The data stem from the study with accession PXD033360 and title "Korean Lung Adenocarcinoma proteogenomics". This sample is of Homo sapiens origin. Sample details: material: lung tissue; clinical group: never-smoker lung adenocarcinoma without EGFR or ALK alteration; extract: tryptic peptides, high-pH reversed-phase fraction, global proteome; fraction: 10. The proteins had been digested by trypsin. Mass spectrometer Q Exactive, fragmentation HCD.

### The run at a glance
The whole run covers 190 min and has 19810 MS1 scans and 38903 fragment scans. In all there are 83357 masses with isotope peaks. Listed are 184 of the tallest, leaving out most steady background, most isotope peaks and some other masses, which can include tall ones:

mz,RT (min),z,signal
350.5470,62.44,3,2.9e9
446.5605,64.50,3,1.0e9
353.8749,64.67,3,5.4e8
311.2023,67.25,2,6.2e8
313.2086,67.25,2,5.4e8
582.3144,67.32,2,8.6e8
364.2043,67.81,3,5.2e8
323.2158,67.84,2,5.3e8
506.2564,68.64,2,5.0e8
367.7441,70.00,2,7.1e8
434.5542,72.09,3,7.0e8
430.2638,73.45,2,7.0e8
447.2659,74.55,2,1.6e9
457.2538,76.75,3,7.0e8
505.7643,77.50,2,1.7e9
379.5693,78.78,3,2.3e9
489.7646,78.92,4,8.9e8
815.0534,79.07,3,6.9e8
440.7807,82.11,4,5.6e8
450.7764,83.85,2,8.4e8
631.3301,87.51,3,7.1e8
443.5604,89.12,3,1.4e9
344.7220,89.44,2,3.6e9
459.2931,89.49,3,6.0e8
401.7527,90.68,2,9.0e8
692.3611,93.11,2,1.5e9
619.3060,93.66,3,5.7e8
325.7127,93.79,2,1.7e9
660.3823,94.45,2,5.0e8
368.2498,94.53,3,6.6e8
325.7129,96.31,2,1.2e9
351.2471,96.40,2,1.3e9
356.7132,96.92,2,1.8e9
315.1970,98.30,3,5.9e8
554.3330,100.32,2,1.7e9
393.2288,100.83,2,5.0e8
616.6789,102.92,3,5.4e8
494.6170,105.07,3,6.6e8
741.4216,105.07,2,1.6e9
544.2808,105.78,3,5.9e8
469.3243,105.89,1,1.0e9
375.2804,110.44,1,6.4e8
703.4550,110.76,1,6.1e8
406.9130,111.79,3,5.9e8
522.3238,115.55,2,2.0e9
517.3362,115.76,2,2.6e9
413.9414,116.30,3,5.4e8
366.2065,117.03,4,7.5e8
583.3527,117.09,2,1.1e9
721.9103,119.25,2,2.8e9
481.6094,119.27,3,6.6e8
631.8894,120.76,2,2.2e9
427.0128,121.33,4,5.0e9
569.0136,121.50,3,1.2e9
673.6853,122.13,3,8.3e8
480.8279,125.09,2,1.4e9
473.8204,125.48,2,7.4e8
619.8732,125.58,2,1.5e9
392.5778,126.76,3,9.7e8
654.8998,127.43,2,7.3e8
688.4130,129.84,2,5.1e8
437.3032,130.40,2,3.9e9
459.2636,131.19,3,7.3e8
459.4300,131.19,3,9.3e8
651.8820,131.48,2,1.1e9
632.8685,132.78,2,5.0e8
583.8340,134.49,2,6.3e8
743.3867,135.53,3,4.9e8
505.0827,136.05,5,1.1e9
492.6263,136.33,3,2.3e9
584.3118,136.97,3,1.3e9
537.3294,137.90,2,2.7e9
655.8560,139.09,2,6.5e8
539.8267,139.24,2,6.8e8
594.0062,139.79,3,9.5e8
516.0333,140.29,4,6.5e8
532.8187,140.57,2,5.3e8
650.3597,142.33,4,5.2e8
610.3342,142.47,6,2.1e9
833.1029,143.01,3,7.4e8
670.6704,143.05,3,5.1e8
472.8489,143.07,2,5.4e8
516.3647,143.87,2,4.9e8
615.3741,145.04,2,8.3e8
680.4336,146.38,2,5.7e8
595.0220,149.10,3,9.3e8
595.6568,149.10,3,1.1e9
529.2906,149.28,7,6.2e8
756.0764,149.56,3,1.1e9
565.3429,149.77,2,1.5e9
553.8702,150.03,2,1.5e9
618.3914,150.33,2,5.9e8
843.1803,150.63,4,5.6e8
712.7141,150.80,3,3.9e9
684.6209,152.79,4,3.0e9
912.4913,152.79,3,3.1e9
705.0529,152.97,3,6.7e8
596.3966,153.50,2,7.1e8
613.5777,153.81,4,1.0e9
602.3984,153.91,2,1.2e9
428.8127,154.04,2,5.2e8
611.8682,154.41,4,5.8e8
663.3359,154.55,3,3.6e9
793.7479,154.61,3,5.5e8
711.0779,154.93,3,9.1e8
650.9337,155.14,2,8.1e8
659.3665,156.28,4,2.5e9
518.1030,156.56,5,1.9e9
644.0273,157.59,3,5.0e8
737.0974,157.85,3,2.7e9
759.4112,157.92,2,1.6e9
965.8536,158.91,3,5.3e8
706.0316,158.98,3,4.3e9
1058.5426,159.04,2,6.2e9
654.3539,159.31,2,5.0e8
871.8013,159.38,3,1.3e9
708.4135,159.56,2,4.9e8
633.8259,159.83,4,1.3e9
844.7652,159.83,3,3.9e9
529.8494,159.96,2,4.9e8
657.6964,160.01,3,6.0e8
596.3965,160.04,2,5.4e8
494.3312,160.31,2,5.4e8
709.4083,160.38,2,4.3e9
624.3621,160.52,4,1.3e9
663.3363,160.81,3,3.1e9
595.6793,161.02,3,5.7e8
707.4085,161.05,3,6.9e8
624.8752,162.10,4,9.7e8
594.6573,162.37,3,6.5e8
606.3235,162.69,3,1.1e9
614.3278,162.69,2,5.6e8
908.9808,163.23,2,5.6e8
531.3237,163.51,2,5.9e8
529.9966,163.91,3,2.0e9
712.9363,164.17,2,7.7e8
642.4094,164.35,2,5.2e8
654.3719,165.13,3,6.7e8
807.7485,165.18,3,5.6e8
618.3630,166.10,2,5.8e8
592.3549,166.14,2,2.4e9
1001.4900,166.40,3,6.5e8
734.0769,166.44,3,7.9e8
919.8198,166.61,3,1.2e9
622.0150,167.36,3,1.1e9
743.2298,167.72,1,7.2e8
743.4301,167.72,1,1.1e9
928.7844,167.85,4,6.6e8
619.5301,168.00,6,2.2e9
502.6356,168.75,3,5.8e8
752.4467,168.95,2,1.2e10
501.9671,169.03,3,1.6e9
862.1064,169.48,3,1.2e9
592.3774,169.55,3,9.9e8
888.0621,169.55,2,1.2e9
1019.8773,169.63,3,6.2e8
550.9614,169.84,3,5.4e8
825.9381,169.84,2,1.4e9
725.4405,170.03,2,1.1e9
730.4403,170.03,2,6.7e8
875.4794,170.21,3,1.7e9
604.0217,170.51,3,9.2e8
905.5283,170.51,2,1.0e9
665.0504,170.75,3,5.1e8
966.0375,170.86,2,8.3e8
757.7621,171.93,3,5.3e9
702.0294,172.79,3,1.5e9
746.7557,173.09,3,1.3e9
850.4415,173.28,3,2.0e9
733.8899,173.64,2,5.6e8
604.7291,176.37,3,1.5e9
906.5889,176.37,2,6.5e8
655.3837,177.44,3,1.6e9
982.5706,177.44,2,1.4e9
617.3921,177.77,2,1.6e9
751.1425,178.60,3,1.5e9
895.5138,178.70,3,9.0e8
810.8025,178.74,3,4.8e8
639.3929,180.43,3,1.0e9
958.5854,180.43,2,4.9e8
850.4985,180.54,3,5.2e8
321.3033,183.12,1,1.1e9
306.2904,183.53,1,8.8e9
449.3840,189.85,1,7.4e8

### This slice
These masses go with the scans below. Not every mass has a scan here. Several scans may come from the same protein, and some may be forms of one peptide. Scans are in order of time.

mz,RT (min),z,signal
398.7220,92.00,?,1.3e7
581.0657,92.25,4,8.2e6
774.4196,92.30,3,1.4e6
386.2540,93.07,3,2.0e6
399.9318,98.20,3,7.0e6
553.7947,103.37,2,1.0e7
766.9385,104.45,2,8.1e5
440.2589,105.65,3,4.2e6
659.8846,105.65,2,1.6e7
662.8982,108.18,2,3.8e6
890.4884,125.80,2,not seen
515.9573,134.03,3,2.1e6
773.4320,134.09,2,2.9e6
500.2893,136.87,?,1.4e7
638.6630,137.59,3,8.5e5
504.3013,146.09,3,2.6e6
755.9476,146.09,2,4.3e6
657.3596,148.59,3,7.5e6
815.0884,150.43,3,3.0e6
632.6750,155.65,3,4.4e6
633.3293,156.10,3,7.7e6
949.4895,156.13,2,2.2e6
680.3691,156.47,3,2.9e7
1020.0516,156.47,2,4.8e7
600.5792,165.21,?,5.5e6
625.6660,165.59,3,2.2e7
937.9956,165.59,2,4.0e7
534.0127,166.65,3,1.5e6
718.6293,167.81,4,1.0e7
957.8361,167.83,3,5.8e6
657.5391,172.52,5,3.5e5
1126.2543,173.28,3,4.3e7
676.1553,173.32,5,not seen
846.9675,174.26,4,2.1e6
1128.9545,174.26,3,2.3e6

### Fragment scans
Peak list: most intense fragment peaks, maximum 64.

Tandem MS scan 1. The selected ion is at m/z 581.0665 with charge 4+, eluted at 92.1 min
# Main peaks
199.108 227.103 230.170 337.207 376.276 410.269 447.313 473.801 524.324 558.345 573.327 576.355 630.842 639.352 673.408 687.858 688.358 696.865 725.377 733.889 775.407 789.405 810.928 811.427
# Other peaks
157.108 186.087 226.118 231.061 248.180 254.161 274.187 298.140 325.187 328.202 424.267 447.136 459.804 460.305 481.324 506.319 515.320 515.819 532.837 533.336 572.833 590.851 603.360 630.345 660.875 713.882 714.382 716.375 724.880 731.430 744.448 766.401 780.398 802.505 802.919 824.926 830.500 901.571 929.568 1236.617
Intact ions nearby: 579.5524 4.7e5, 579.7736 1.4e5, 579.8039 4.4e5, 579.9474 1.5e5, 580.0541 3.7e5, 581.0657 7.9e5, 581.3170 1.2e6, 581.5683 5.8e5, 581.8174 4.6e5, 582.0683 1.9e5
What each peak is: y2 (447.313), y4 (673.408), b11(2+) (639.352), y3 (576.355), b12(2+) (696.865), y4(2+) (337.207), y1 (376.276), b13(2+) (725.377), internal-PE-CO (199.108), intact tag (230.170), b14(2+) (789.405), internal-PE (227.103), b8(2+) (473.801), b9(2+) (524.324), b12-NH3(2+) (688.358), y3-H2O (558.345), b11-NH3(2+) (630.842), b12-H2O(2+) (687.858), b10-NH3(2+) (573.327), b7-NH3 (830.500), b11-H2O(2+) (630.345), b10-H2O(2+) (572.833), b7(2+) (424.267), internal-DD (231.061), internal-PQ (226.118), b6-NH3 (731.430), y5 (744.448), b4-NH3 (506.319), internal-APE (298.140), b14-H2O(2+) (780.398), b8-NH3 (929.568), y4-H2O(2+) (328.202), internal-TDDD (447.136), internal-GQ (186.087), b2 (254.161), b9-H2O(2+) iso1 (515.819), b13-H2O(2+) (716.375), internal-PQV (325.187), b15(2+) (824.926), b9-H2O(2+) (515.320)
Rank 1: RPLRPQVVTDDDGQAPEAK[+229.1629]
Probability correct: 99%

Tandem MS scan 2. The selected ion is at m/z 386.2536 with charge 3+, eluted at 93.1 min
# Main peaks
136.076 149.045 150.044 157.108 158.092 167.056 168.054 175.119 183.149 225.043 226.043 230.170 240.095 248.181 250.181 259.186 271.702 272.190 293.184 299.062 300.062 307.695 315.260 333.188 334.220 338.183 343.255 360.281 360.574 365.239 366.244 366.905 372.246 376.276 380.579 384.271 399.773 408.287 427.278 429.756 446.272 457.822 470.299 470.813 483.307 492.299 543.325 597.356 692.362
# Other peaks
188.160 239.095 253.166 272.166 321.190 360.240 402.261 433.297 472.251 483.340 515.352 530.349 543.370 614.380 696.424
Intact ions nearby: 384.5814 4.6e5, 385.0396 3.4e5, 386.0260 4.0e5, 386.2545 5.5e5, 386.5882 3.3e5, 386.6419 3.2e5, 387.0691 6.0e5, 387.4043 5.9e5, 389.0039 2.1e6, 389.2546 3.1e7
What each peak is: -
Rank 1: no reliable match

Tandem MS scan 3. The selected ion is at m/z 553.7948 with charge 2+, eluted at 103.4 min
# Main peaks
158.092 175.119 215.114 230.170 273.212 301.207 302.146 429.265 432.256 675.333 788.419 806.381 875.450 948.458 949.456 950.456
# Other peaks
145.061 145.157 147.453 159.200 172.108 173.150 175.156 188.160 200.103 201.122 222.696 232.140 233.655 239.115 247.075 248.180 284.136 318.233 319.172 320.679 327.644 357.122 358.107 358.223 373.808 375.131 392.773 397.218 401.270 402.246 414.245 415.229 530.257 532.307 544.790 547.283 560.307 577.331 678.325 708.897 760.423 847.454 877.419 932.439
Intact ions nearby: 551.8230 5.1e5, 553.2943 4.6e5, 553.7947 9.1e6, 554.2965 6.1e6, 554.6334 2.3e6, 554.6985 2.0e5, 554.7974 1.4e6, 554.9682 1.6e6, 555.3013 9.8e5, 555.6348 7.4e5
What each peak is: b4 (675.333), y4 (432.256), intact tag (230.170), b2 (429.265), y1 (175.119), y1-NH3 (158.092), b1 (301.207), b5 (788.419), a1 (273.212), y2-NH3 (215.114), y3-NH3 (302.146), b6 (875.450), y7 (806.381), b3 (560.307), y3 (319.172), parent-H2O(2+) (544.790), y6 (678.325), a3 (532.307), y4-NH3 (415.229), y4-H2O (414.245), internal-MD (247.075), y5 (547.283), internal-QMD (375.131), a6 (847.454), a2 (401.270), y5-NH3 (530.257), a5 (760.423), y2 (232.140), internal-LS (201.122), internal-SG (145.061)
Rank 1: [+229.1629]-AQMDLSGR
Probability correct: 99%

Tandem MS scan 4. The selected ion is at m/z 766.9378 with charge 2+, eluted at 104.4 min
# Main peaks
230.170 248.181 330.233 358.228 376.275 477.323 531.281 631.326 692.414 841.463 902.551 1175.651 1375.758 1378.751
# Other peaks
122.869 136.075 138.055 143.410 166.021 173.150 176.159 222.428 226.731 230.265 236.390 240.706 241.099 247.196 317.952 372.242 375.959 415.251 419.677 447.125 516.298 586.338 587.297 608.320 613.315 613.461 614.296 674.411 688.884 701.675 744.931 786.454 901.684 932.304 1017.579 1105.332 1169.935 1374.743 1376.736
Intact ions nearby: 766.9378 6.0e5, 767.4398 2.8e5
What each peak is: b4 (631.326), intact tag (230.170), y6 (902.551), y4 (692.414), y1 (376.275), y2 (477.323), b1 (358.228), a1 (330.233), y9 (1175.651), b6 (841.463), b4-H2O (613.315), b3 (516.298), b2 (415.251), b4-NH3 (614.296), y7 (1017.579)
Rank 1: [+229.1629]-QGTDPISQTK[+229.1629]
Probability correct: 99%

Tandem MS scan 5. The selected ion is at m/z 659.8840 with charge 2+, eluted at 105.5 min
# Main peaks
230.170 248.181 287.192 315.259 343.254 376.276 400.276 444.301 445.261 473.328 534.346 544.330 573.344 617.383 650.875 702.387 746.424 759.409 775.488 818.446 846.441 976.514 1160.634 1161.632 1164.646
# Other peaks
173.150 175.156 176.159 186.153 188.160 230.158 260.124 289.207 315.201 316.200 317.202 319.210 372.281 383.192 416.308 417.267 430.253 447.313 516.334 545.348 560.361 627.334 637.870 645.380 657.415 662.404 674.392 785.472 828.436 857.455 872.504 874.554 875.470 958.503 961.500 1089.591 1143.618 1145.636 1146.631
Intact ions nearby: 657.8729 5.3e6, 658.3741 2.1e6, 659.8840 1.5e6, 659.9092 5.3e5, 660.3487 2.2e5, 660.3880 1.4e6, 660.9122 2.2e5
What each peak is: intact tag (230.170), y2 (473.328), b1 (343.254), b6 (846.441), y1 (376.276), a1 (315.259), y4 (617.383), y7 (976.514), b3 (573.344), b5 (759.409), y5 (746.424), b4 (702.387), a6 (818.446), parent-H2O(2+) (650.875), b2 (444.301), y3 (560.361), y6 (875.470), a4 (674.392), a3 (545.348), b6-H2O (828.436), a2 (416.308), y7-H2O (958.503), y6-H2O (857.455)
Rank 1: [+229.1629]-LTEEGSPK[+229.1629]
Probability correct: 99%

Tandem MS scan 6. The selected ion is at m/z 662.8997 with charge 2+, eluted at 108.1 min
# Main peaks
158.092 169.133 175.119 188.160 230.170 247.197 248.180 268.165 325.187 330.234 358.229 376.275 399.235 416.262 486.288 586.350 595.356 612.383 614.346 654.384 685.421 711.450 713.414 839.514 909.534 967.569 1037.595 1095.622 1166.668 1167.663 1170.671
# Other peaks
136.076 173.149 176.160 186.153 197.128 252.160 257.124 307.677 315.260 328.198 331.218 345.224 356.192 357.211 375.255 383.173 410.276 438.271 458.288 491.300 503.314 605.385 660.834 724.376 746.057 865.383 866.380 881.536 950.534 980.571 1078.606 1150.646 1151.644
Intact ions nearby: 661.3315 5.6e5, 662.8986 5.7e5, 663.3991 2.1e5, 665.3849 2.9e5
What each peak is: intact tag (230.170), b4 (713.414), b3 (614.346), y1 (175.119), b1 (358.229), y6 (612.383), y9 (967.569), y8 (839.514), a1 (330.234), b2 (486.288), y1-NH3 (158.092), y7 (711.450), a3 (586.350), y4-NH3 (399.235), b8 (1037.595), y6-NH3 (595.356), parent-NH3(2+) (654.384), internal-QVP (325.187), b6 (909.534), y4 (416.262), a4 (685.421), internal-PVA (268.165), internal-VP-CO (169.133), internal-PVAGI (438.271), y3-NH3 (328.198), internal-VP (197.128), y9-NH3 (950.534), b7 (980.571), a2 (458.288), y3 (345.224), a6 (881.536), internal-QQ (257.124), internal-QQV (356.192)
Rank 1: [+229.1629]-QQQVPVAGIR
Probability correct: 99%

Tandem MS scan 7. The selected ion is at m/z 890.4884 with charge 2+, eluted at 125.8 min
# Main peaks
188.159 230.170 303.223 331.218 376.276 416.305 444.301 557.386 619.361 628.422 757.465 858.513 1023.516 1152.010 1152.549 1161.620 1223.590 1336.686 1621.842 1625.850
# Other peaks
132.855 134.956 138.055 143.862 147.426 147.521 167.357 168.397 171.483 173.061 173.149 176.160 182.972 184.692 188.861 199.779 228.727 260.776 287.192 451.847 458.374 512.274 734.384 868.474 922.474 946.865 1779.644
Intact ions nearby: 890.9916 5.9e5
What each peak is: intact tag (230.170), b1 (331.218), b2 (444.301), b3 (557.386), y3 (619.361), y10 (1336.686), y9 (1223.590), y1 (376.276), b5 (757.465), a1 (303.223), a2 (416.305), y8 (1152.549), y7 (1023.516), b4 (628.422), b9 (1161.620), b6 (858.513), y6 (922.474), y4 (734.384)
Rank 1: [+229.1629]-TILAETTSDNEK[+229.1629]
Probability correct: 99%

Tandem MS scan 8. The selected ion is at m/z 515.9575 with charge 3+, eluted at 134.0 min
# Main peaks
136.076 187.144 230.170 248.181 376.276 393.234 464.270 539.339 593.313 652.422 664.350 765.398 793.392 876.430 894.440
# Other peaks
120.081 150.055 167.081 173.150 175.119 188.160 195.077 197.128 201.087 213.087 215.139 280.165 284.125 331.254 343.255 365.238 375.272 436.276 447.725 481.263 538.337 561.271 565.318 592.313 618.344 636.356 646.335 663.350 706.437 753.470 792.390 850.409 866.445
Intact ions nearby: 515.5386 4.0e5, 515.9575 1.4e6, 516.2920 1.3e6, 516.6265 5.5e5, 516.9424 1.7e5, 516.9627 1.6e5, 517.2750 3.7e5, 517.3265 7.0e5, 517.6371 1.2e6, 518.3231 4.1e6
What each peak is: y2 (539.339), b3 (593.313), y1 (376.276), b4 (664.350), b5 (793.392), intact tag (230.170), b2 (464.270), b6-H2O (876.430), imm(Y) (136.076), b1 (393.234), b6 (894.440), y3 (652.422), internal-TL-CO (187.144), a5 (765.398), a3 (565.318), a1 (365.238), a4 (636.356), y4 (753.470), a2 (436.276), b4-H2O (646.335), a6 (866.445), internal-AE (201.087), internal-TL (215.139), internal-TL-H2O (197.128)
Rank 1: [+229.1629]-YAEAETLYK[+229.1629]
Probability correct: 99%

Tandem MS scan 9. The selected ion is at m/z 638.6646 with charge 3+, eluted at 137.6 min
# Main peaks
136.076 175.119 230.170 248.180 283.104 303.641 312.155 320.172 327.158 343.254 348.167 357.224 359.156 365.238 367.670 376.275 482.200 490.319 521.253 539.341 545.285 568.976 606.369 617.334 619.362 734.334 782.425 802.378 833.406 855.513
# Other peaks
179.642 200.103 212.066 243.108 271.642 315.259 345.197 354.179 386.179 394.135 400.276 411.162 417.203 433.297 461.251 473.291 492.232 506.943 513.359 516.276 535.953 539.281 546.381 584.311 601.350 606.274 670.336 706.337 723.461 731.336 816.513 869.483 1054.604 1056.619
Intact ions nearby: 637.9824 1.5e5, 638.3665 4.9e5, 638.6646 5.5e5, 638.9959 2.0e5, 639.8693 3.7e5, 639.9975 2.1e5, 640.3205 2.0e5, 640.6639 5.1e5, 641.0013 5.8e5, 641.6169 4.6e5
What each peak is: intact tag (230.170), y1 (376.275), y2 (490.319), imm(Y) (136.076), b4 (734.334), y3 (619.362), y4 (782.425), b5 (833.406), b4-CH4SO (670.336), b1 (345.197), b3 (606.274), y2-NH3 (473.291), a4 (706.337), y3-H2O (601.350), b2 (492.232)
Rank 1: [+229.1629]-DM[+15.9949]NQVLDAYENK[+229.1629]
Probability correct: 90%

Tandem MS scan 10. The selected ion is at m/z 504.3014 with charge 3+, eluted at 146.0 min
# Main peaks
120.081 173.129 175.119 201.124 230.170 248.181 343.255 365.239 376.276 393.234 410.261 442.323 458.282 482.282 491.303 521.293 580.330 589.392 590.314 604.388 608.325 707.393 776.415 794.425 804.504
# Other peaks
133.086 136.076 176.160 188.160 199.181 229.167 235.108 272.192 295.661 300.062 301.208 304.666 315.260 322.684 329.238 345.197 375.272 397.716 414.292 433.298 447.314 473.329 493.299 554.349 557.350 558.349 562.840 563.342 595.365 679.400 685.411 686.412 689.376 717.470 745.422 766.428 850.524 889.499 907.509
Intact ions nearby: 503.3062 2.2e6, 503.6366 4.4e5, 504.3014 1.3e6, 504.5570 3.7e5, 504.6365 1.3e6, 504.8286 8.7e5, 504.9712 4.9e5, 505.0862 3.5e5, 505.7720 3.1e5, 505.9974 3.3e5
What each peak is: y1 (376.276), y2 (491.303), intact tag (230.170), b3 (608.325), y3 (604.388), b5-H2O (776.415), b2 (521.293), b5 (794.425), b3-H2O (590.314), b1 (393.234), b4 (707.393), internal-SL-CO (173.129), a1 (365.239), a3 (580.330), y5 (804.504), internal-SL (201.124), imm(Y) (136.076), a4 (679.400), a5 (766.428), b6 (907.509), b4-H2O (689.376), a2 (493.299), b6-H2O (889.499), y4 (717.470)
Rank 1: [+229.1629]-YQSVSLLDK[+229.1629]
Probability correct: 99%

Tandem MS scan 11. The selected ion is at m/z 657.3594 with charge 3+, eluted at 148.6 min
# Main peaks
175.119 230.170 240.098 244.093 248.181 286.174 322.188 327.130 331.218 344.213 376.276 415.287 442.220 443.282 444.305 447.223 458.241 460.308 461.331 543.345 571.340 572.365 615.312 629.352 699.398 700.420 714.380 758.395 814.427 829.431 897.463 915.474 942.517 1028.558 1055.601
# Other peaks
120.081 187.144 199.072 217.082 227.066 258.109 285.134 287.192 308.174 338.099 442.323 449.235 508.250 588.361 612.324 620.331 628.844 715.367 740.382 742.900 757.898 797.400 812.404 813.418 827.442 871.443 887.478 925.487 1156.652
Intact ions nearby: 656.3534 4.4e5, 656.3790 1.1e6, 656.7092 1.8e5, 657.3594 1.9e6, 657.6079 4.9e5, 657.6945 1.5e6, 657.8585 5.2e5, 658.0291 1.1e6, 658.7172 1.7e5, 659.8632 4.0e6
What each peak is: b3 (443.282), b4 (571.340), y8 (942.517), y7 (829.431), y1 (175.119), b6 (814.427), y5 (629.352), b7 (915.474), intact tag (230.170), b7-H2O (897.463), y6 (758.395), a3 (415.287), b5 (699.398), b2 (344.213), internal-AEG-H2O (240.098), internal-QD (244.093), y9 (1055.601), y3-NH3 (442.220), y2 (322.188), b8 (1028.558), a4 (543.345), imm(F) (120.081), a7 (887.478), internal-HF (285.134), y10 (1156.652), internal-DT (217.082), y8-NH3 (925.487), y5-NH3 (612.324), internal-GLH (308.174), y7-NH3 (812.404), internal-DT-H2O (199.072), internal-AEG (258.109), b1 (287.192), y6-H2O (740.382), b6-NH3 (797.400)
Rank 1: [+229.1629]-GGVQQDTILAEGLHFR
Probability correct: 99%

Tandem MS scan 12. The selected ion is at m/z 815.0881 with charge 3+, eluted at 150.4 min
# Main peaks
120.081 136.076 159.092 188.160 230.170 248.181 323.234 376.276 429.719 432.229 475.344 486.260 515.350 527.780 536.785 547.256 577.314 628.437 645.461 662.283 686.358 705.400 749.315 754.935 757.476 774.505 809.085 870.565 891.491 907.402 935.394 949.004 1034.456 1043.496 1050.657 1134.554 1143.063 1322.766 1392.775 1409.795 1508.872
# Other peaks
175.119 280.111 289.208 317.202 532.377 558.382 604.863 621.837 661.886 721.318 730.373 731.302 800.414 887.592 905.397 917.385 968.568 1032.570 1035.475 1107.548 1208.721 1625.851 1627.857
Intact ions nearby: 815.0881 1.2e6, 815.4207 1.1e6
What each peak is: intact tag (230.170), b4 (662.283), b5 (749.315), y1 (376.276), imm(W) (159.092), b6 (935.394), b3 (547.256), y10 (1409.795), y3(2+) (323.234), b2 (432.229), a6 (907.402), y13(2+) (891.491), b7 (1034.456), y4-NH3 (757.476), imm(Y) (136.076), y10(2+) (705.400), y11 (1508.872), parent-H2O(3+) (809.085), y3 (645.461), y14(2+) (949.004), y3-NH3 (628.437), y6 (1050.657), y4 (774.505), y5-NH3 (870.565), y11(2+) (754.935), y9 (1322.766), y2-NH3 (515.350), y10-NH3 (1392.775), b1 (317.202), b5-H2O (731.302), y8 (1208.721), a1 (289.208), y9(2+) (661.886), b6-H2O (917.385), a5 (721.318), y8(2+) (604.863), y5 (887.592), y2 (532.377)
Rank 1: [+229.1629]-SDDDSWVSNGTYLELRK[+229.1629]
Probability correct: 99%

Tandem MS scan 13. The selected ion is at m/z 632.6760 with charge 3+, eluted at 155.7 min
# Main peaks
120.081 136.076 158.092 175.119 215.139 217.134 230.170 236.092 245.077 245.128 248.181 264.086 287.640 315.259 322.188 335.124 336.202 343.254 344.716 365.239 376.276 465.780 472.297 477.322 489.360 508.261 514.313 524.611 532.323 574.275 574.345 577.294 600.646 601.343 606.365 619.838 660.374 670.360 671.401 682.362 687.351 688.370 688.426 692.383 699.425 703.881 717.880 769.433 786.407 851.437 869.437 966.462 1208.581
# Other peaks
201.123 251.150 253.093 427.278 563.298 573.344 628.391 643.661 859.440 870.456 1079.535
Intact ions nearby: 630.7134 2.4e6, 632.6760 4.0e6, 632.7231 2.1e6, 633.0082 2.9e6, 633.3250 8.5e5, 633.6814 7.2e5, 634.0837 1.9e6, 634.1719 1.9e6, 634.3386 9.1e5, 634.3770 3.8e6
What each peak is: b6 (966.462), intact tag (230.170), y5(2+) (344.716), imm(Y) (136.076), y1 (175.119), b4 (688.370), y5-NH3 (671.401), b3 (601.343), y7(2+) (465.780), y5 (688.426), b2 (472.297), b1 (343.254), imm(F) (120.081), y4-NH3 (574.345), b4-H2O (670.360), y5-NH3(2+) (336.202), a1 (315.259), a4 (660.374), internal-PFLR (514.313), internal-PF (245.128), internal-PF-CO (217.134), b5 (851.437), b8 (1208.581), y1-NH3 (158.092), a3 (573.344), y3-NH3 (427.278)
Rank 1: [+229.1629]-LEESYDLEPFLRR
Probability correct: 99%

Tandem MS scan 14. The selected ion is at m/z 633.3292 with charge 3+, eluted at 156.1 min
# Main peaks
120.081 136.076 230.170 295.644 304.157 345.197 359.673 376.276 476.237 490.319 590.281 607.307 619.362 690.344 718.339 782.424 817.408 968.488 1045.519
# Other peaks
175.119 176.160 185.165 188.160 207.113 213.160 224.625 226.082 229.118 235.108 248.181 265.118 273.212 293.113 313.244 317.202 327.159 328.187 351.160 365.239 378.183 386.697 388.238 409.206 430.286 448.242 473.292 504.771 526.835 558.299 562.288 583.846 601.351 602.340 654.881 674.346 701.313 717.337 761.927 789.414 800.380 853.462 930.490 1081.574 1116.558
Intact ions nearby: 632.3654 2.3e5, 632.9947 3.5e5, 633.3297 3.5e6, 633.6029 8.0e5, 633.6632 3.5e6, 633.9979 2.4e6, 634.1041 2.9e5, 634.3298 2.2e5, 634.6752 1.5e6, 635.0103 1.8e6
Compared with scan 9, the neutral mass is about 16.01 Da lighter. The peaks in common include that scan's b1, y1, y2, y3 and y4. Shifted by that mass: that scan's b2 to 476.237, b3 to 590.281, b4 to 718.339, b5 to 817.408.
What each peak is: b4 (718.339), intact tag (230.170), y2 (490.319), y3 (619.362), b3 (590.281), imm(Y) (136.076), b5 (817.408), b2 (476.237), y1 (376.276), y4 (782.424), a4 (690.344), b1 (345.197), b7 (1045.519), y6 (968.488), y5 (853.462), internal-LD (229.118), y3-H2O (601.351), a5 (789.414), y2-NH3 (473.292), internal-YE-CO (265.118), internal-VL-CO (185.165), internal-AY-CO (207.113), b5-NH3 (800.380), a3 (562.288), a2 (448.242), y7 (1081.574), y3-NH3 (602.340), b8 (1116.558), b6 (930.490), a1 (317.202), internal-VL (213.160), internal-VLD (328.187), internal-AY (235.108), internal-YE (293.113), b4-NH3 (701.313)
Rank 1: [+229.1629]-DMNQVLDAYENK[+229.1629]
Probability correct: 99%

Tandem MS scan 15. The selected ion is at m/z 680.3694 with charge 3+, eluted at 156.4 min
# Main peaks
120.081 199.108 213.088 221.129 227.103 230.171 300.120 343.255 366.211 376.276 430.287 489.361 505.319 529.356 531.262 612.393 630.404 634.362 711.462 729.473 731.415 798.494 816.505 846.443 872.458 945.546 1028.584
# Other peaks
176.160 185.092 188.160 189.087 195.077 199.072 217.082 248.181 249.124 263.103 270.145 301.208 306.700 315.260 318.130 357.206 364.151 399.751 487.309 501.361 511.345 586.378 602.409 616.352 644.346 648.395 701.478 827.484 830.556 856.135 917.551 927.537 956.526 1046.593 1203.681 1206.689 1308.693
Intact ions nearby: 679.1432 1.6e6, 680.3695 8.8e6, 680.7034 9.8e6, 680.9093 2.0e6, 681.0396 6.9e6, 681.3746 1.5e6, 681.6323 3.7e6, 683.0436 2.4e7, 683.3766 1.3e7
What each peak is: y4 (731.415), b4 (630.404), intact tag (230.171), y2 (505.319), y1 (376.276), y3 (634.362), b3 (529.356), b5 (729.473), imm(F) (120.081), b4-H2O (612.393), b2 (430.287), y4(2+) (366.211), b6 (816.505), b1 (343.255), b6-H2O (798.494), b7 (945.546), b5-H2O (711.462), internal-SET-H2O (300.120), internal-PE-CO (199.108), internal-TF-CO (221.129), internal-PE (227.103), y5 (846.443), b8-H2O (1028.584), internal-DP (213.088), a1 (315.260), y3-H2O (616.352), a3 (501.361), y2-H2O (487.309), internal-SE (217.082), b7-H2O (927.537), internal-TFD (364.151), b8 (1046.593), a5 (701.478), internal-DP-CO (185.092), b3-H2O (511.345), internal-TF (249.124), b10 (1308.693), internal-SE-H2O (199.072), internal-SE-CO (189.087), internal-FD (263.103), internal-SET (318.130), y4-H2O(2+) (357.206), a4 (602.409), a7 (917.551)
Rank 1: [+229.1629]-ISVTVSETFDPEEK[+229.1629]
Probability correct: 99%

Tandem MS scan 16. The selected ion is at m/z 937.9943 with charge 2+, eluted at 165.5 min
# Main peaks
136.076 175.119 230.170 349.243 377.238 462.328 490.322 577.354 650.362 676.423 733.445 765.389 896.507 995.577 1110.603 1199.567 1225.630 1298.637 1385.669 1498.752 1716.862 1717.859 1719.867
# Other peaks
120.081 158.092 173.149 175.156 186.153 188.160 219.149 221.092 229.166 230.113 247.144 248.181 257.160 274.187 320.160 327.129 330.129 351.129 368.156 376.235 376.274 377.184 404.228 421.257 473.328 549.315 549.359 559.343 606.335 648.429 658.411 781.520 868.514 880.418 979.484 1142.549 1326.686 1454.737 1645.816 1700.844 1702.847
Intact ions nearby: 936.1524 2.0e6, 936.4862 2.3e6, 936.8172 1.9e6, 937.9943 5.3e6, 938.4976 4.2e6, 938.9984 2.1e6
What each peak is: intact tag (230.170), y5 (650.362), b1 (377.238), b3 (577.354), y6 (765.389), a1 (349.243), b2 (490.322), y1 (175.119), b5 (733.445), y12 (1385.669), y10 (1199.567), b6 (896.507), y13 (1498.752), a2 (462.328), b9 (1225.630), b4 (676.423), b8 (1110.603), b7 (995.577), imm(Y) (136.076), y11 (1298.637), b3-H2O (559.343), a6 (868.514), y3-NH3 (404.228), b4-H2O (658.411), imm(F) (120.081), internal-TQ (230.113), a4 (648.429), y8 (979.484), internal-FV-CO (219.149), y7 (880.418), y2-NH3 (257.160), b11 (1454.737), y9 (1142.549), internal-TQF (377.184), y3 (421.257), y2 (274.187), y4 (549.315), a3 (549.359), internal-FV (247.144), y1-NH3 (158.092), b10 (1326.686), internal-GY (221.092), internal-VGY (320.160), internal-VDD (330.129)
Rank 1: [+229.1629]-FISVGYVDDTQFVR
Probability correct: 99%

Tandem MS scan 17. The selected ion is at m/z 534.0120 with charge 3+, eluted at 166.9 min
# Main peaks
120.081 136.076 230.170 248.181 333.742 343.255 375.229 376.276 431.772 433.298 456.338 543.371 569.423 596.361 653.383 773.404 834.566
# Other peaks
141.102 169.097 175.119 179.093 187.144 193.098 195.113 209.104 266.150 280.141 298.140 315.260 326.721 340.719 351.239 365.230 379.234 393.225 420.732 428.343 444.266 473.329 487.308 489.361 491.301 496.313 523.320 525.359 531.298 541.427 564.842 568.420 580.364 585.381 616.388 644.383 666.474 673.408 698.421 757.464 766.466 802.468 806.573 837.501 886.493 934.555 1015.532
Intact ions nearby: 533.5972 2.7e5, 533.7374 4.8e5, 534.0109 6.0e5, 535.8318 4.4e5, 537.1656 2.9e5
What each peak is: b3 (569.423), b2 (456.338), y2 (433.298), intact tag (230.170), y4 (653.383), b1 (343.255), y1 (376.276), imm(Y) (136.076), y3 (596.361), b6 (834.566), a1 (315.260), internal-PA (169.097), internal-PPA (266.150), y5 (766.466), a2 (428.343), a3 (541.427), internal-PA-CO (141.102), internal-PP (195.113), y6 (837.501), y7 (934.555), a6 (806.573), b4 (666.474), internal-IPPA (379.234)
Rank 1: [+229.1629]-LIIPPALGYGK[+229.1629]
Probability correct: 99%

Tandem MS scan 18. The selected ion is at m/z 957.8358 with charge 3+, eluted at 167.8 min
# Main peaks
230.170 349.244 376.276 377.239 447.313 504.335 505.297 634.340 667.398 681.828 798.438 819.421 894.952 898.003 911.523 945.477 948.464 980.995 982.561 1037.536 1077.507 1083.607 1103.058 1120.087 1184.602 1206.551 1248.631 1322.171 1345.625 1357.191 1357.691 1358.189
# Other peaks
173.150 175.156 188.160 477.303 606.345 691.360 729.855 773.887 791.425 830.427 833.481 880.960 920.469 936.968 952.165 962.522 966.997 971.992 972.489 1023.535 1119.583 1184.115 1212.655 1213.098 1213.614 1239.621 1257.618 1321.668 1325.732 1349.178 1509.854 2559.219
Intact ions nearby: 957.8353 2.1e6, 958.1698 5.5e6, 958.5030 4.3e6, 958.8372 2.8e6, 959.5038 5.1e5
What each peak is: intact tag (230.170), y3 (504.335), y4 (667.398), y1 (376.276), y5 (798.438), b1 (377.239), b3 (634.340), b15(2+) (980.995), b16(2+) (1037.536), b6 (948.464), y2 (447.313), b7 (1077.507), b2 (505.297), y14(2+) (898.003), y18(2+) iso1 (1120.087), y6 (911.523), b13(2+) (894.952), a1 (349.244), y8 (1083.607), b5 (819.421), b9(2+) (681.828), b14(2+) (945.477), b8 (1206.551), b17(2+) (1103.058), y7 (982.561), b9-NH3 (1345.625), y13(2+) (833.481), a3 (606.345), y18(2+) (1119.583), y9 (1212.655), b11(2+) (773.887), b4 (691.360), parent-NH3(3+) (952.165), b10-NH3(2+) (729.855), b15-NH3(2+) (972.489), b12(2+) (830.427), y19(2+) (1184.115), a2 (477.303), y10 (1325.732), b19(2+) (1213.098), b14-NH3(2+) (936.968), y15(2+) (962.522), a6 (920.469), b20-H2O(2+) (1239.621), b15-H2O(2+) (971.992), a5 (791.425), y12 (1509.854)
Rank 1: [+229.1629]-FQEGQEEERLALETALMYGAK[+229.1629]
Probability correct: 99%

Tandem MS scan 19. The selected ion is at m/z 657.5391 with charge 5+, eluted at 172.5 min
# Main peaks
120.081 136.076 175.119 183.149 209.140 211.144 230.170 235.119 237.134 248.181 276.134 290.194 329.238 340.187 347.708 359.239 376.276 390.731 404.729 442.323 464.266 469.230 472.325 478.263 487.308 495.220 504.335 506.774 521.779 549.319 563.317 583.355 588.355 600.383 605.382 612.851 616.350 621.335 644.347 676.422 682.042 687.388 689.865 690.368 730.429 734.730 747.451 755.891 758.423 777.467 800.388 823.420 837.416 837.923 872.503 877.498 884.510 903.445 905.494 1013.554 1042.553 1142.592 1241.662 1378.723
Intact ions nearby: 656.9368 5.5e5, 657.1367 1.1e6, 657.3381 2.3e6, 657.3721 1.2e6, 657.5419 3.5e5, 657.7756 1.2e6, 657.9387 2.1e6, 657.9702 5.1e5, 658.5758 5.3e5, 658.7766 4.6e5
What each peak is: b6 (758.423), b7 (905.494), imm(F) (120.081), b5 (687.388), internal-PI-CO (183.149), intact tag (230.170), b12(2+) (755.891), y4 (472.325), y9 (1142.592), y5 (600.383), b4 (616.350), y6 (747.451), y1 (175.119), internal-VH (237.134), imm(Y) (136.076), b13(2+) iso1 (837.923), b8 (1042.553), a4 (588.355), b8(2+) (521.779), b1 (329.238), b13(2+) (837.416), y10 (1241.662), internal-VH-CO (209.140), y3 (359.239), y11(2+) iso1 (690.368), y7 (884.510), y8 (1013.554), internal-PI (211.144), b3 (487.308), a7 (877.498), internal-PIEE (469.230), y11(2+) (689.865), y11 (1378.723), y5-NH3 (583.355), y6-NH3 (730.429), internal-PIE (340.187), internal-HVEE (495.220), internal-HP (235.119), internal-FQ (276.134), y10(2+) (621.335)
Rank 1: [+229.1629]-VGTEAAFHPIEEYMVHVEEHFQLLAR with an M+2 precursor
Probability correct: 99%

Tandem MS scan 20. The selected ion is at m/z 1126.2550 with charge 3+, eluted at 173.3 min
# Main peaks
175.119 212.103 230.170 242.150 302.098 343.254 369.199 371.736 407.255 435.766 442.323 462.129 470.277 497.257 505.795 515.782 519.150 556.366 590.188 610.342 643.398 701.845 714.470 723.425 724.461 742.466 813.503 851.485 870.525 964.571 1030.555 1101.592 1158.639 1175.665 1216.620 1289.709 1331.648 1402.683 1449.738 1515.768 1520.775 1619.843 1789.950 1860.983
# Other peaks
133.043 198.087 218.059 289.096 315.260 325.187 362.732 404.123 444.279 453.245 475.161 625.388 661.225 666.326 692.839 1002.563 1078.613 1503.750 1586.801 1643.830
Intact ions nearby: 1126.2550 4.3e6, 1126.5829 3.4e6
What each peak is: b5 (742.466), b6 (813.503), y10 (1175.665), y13 (1520.775), b4 (643.398), b7 (870.525), b12 (1402.683), y12 (1449.738), b11 (1331.648), y14 (1619.843), y11 (1289.709), b8 (1030.555), b3 (556.366), y7 (851.485), y6 (723.425), b2 (442.323), y3 (369.199), y5 (610.342), b1 (343.254), y1 (175.119), y4 (497.257), y16 (1789.950), a5 (714.470), b10 (1216.620), b13 (1515.768), internal-ADD (302.098), b5-H2O (724.461), intact tag (230.170), internal-NP (212.103), y8 (964.571), internal-LQ (242.150), internal-C[+57.0215]ADD (462.129), b9 (1101.592), y17 (1860.983), y10-NH3 (1158.639), internal-AGC[+57.0215] (289.096), internal-GC[+57.0215]AD (404.123), a8 (1002.563), imm(C(cam)) (133.043), b14 (1586.801), b15 (1643.830), y9 (1078.613), internal-GC[+57.0215] (218.059), internal-PNLQ (453.245), y13-NH3 (1503.750), a1 (315.260), b4-H2O (625.388), internal-PNL (325.187)
Rank 1: [+229.1629]-LVNSVAGC[+57.0215]ADDALAGLVAC[+57.0215]NPNLQLLQGHR with an M+1 precursor
Probability correct: 99%

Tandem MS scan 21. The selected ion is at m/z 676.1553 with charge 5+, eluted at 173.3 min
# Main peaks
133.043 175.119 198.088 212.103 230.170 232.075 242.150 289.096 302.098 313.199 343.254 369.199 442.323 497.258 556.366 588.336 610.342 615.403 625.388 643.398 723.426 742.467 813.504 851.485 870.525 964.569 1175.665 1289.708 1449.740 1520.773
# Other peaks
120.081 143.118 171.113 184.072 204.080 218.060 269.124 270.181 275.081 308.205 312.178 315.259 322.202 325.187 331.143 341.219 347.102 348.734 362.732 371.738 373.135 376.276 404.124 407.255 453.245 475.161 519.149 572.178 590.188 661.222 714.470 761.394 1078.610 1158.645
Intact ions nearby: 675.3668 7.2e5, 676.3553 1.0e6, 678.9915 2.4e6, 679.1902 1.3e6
What each peak is: b4 (643.398), y10 (1175.665), b3 (556.366), b4-H2O (625.388), b5 (742.467), b2 (442.323), y7 (851.485), b6 (813.504), b1 (343.254), y5 (610.342), y6 (723.426), a4 (615.403), y8 (964.569), y3 (369.199), y4 (497.258), y11 (1289.708), y13 (1520.773), y10(2+) (588.336), intact tag (230.170), imm(C(cam)) (133.043), y1 (175.119), internal-NP (212.103), internal-LQ (242.150), internal-C[+57.0215]A (232.075), internal-AGC[+57.0215] (289.096), internal-ADD (302.098), b7 (870.525), y12 (1449.740), internal-C[+57.0215]N (275.081), a5 (714.470), y9 (1078.610), internal-PNL (325.187), a1 (315.259), y10-NH3 (1158.645), internal-GLV (270.181), internal-GC[+57.0215] (218.060), internal-VA (171.113), y2 (312.178), internal-VA-CO (143.118), internal-AGLV (341.219), internal-C[+57.0215]AD (347.102), internal-PNLQ (453.245), internal-ADDA (373.135), internal-C[+57.0215]A-CO (204.080), internal-GC[+57.0215]AD (404.124), internal-VAC[+57.0215] (331.143)
Rank 1: [+229.1629]-LVNSVAGC[+57.0215]ADDALAGLVAC[+57.0215]NPNLQLLQGHR with an M+1 precursor
Probability correct: 99%

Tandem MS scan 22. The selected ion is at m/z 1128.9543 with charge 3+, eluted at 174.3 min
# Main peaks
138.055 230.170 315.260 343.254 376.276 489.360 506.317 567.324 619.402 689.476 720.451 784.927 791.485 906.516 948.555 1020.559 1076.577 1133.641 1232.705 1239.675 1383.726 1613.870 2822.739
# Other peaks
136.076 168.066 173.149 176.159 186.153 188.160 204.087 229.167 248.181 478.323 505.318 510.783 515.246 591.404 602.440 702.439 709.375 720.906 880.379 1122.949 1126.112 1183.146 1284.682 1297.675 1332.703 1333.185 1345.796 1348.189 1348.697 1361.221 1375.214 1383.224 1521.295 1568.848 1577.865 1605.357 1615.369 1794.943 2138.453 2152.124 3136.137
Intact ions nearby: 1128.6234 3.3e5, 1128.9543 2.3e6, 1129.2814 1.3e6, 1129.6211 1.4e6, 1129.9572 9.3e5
What each peak is: intact tag (230.170), b1 (343.254), y1 (376.276), b2 (506.317), y4 (689.476), y12(2+) (784.927), b6 (906.516), a1 (315.260), b3 (619.402), b7 (1020.559), y2 (489.360), b8 (1133.641), b4 (720.451), b9 (1232.705), y20(2+) (1239.675), b5 (791.485), y23(2+) iso1 (1383.726), y7 (948.555), y17(2+) (1076.577), parent-NH3(3+) (1122.949), b22(2+) iso1 (1348.697), a3 (591.404), y22(2+) (1332.703), y12 (1568.848), y17 (2152.124), y25(2+) (1521.295), b22(2+) (1348.189), y23(2+) (1383.224), y18(2+) (1126.112), b10 (1345.796), imm(Y) (136.076), a2 (478.323), y3 (602.440), b4-H2O (702.439)
Rank 1: [+229.1629]-IYLTADNLVLNLQDESFTRGSDSLIK[+229.1629] with an M+1 precursor
Probability correct: 99%

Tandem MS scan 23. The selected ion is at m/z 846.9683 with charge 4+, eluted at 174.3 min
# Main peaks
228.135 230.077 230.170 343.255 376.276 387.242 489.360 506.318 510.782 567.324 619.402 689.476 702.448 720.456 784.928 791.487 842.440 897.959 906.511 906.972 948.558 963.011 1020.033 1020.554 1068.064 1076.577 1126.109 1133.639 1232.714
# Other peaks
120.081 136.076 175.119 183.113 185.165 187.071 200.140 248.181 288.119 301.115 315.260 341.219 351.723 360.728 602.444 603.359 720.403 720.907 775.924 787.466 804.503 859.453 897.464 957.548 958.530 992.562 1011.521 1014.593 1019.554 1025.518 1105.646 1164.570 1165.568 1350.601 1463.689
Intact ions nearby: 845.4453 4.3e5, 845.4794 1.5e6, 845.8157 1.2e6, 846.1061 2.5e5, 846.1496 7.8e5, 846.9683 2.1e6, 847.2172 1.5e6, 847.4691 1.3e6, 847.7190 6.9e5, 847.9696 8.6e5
What each peak is: b7 (1020.554), y1 (376.276), b3 (619.402), b6 (906.511), intact tag (230.170), y17(2+) (1076.577), y16(2+) (1020.033), y2 (489.360), b4 (720.456), y4 (689.476), b8 (1133.639), y12(2+) (784.928), b2 (506.318), b5 (791.487), y13(2+) (842.440), b1 (343.255), internal-NL (228.135), y14-NH3(2+) (897.959), y15(2+) (963.011), y17-NH3(2+) (1068.064), y7 (948.558), y18(2+) (1126.109), b9 (1232.714), internal-DN (230.077), y11(2+) iso1 (720.907), internal-NL-CO (200.140), y14-H2O(2+) (897.464), y11(2+) (720.403), internal-ADN (301.115), a1 (315.260), y16-NH3(2+) (1011.521), y3 (602.444), imm(F) (120.081), imm(Y) (136.076), y12-H2O(2+) (775.924), a7 (992.562), internal-LNL (341.219), internal-TAD (288.119), internal-AD (187.071), a8 (1105.646), y5 (804.503), y9(2+) (603.359)
Rank 1: [+229.1629]-IYLTADNLVLNLQDESFTRGSDSLIK[+229.1629] with an M+1 precursor
Probability correct: 99%

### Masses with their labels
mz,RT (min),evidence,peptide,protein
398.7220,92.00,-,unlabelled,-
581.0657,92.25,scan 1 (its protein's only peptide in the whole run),RPLRPQVVTDDDGQAPEAK[+229.1629],APMAP (rests on one peptide)
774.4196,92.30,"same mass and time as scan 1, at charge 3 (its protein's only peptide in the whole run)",RPLRPQVVTDDDGQAPEAK[+229.1629],APMAP (rests on one peptide)
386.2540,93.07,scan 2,unlabelled,-
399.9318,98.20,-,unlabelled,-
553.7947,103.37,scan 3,[+229.1629]-AQMDLSGR,F13A1
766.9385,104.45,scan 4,[+229.1629]-QGTDPISQTK[+229.1629],KLC4
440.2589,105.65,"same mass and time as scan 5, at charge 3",[+229.1629]-LTEEGSPK[+229.1629],SEL1L
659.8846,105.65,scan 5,[+229.1629]-LTEEGSPK[+229.1629],SEL1L
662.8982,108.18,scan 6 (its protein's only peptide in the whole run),[+229.1629]-QQQVPVAGIR,MED20 (rests on one peptide)
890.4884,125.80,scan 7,[+229.1629]-TILAETTSDNEK[+229.1629],MUC13
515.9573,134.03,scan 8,[+229.1629]-YAEAETLYK[+229.1629],KLC4
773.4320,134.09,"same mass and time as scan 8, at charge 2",[+229.1629]-YAEAETLYK[+229.1629],KLC4
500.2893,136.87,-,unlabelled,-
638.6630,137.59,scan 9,[+229.1629]-DM[+15.9949]NQVLDAYENK[+229.1629],WARS1
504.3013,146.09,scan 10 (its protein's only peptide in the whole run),[+229.1629]-YQSVSLLDK[+229.1629],LNPEP (rests on one peptide)
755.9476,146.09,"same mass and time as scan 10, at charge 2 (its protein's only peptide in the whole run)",[+229.1629]-YQSVSLLDK[+229.1629],LNPEP (rests on one peptide)
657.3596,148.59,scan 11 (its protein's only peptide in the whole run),[+229.1629]-GGVQQDTILAEGLHFR,PHB2 (rests on one peptide)
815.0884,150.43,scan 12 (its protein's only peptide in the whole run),[+229.1629]-SDDDSWVSNGTYLELRK[+229.1629],OSBPL3 (rests on one peptide)
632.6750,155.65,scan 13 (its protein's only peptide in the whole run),[+229.1629]-LEESYDLEPFLRR,SERPINB8 (rests on one peptide)
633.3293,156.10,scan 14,[+229.1629]-DMNQVLDAYENK[+229.1629],WARS1
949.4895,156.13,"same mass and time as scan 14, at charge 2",[+229.1629]-DMNQVLDAYENK[+229.1629],WARS1
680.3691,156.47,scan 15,[+229.1629]-ISVTVSETFDPEEK[+229.1629],MUC13
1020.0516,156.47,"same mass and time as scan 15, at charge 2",[+229.1629]-ISVTVSETFDPEEK[+229.1629],MUC13
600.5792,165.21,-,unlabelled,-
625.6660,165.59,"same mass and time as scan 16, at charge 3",[+229.1629]-FISVGYVDDTQFVR,HLA-B (or a close relative)
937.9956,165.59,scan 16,[+229.1629]-FISVGYVDDTQFVR,HLA-B (or a close relative)
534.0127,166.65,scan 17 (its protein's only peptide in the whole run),[+229.1629]-LIIPPALGYGK[+229.1629],FKBP14 (rests on one peptide)
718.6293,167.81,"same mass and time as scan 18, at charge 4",[+229.1629]-FQEGQEEERLALETALMYGAK[+229.1629],F13A1
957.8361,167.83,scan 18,[+229.1629]-FQEGQEEERLALETALMYGAK[+229.1629],F13A1
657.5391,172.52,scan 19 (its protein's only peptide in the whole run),[+229.1629]-VGTEAAFHPIEEYMVHVEEHFQLLAR with an M+2 precursor,FUT8 (rests on one peptide)
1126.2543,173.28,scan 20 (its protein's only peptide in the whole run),[+229.1629]-LVNSVAGC[+57.0215]ADDALAGLVAC[+57.0215]NPNLQLLQGHR with an M+1 precursor,TKFC (rests on one peptide)
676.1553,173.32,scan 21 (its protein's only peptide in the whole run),[+229.1629]-LVNSVAGC[+57.0215]ADDALAGLVAC[+57.0215]NPNLQLLQGHR with an M+1 precursor,TKFC (rests on one peptide)
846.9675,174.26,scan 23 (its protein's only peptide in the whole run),[+229.1629]-IYLTADNLVLNLQDESFTRGSDSLIK[+229.1629] with an M+1 precursor,PHB2 (rests on one peptide)
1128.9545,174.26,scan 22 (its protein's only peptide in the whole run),[+229.1629]-IYLTADNLVLNLQDESFTRGSDSLIK[+229.1629] with an M+1 precursor,PHB2 (rests on one peptide)

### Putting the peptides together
- Scans 3 and 18: 2 peptides of Coagulation factor XIII A chain (F13A1, P00488). These scans cover residues 246-253 and 484-504 of its 732 residues.
- Scans 4 and 8: 2 peptides of Kinesin light chain 4 (KLC4, Q9NSK0). These scans cover residues 395-403 and 496-505 of its 619 residues.
- Scans 7 and 15: 2 peptides of Mucin-13 (MUC13, Q9H3R2). These scans cover residues 220-233 and 289-300 of its 512 residues.
- Scans 11, 22 and 23: 2 peptides of Prohibitin-2 (PHB2, Q99623). These scans cover residues 56-71 and 271-296 of its 299 residues.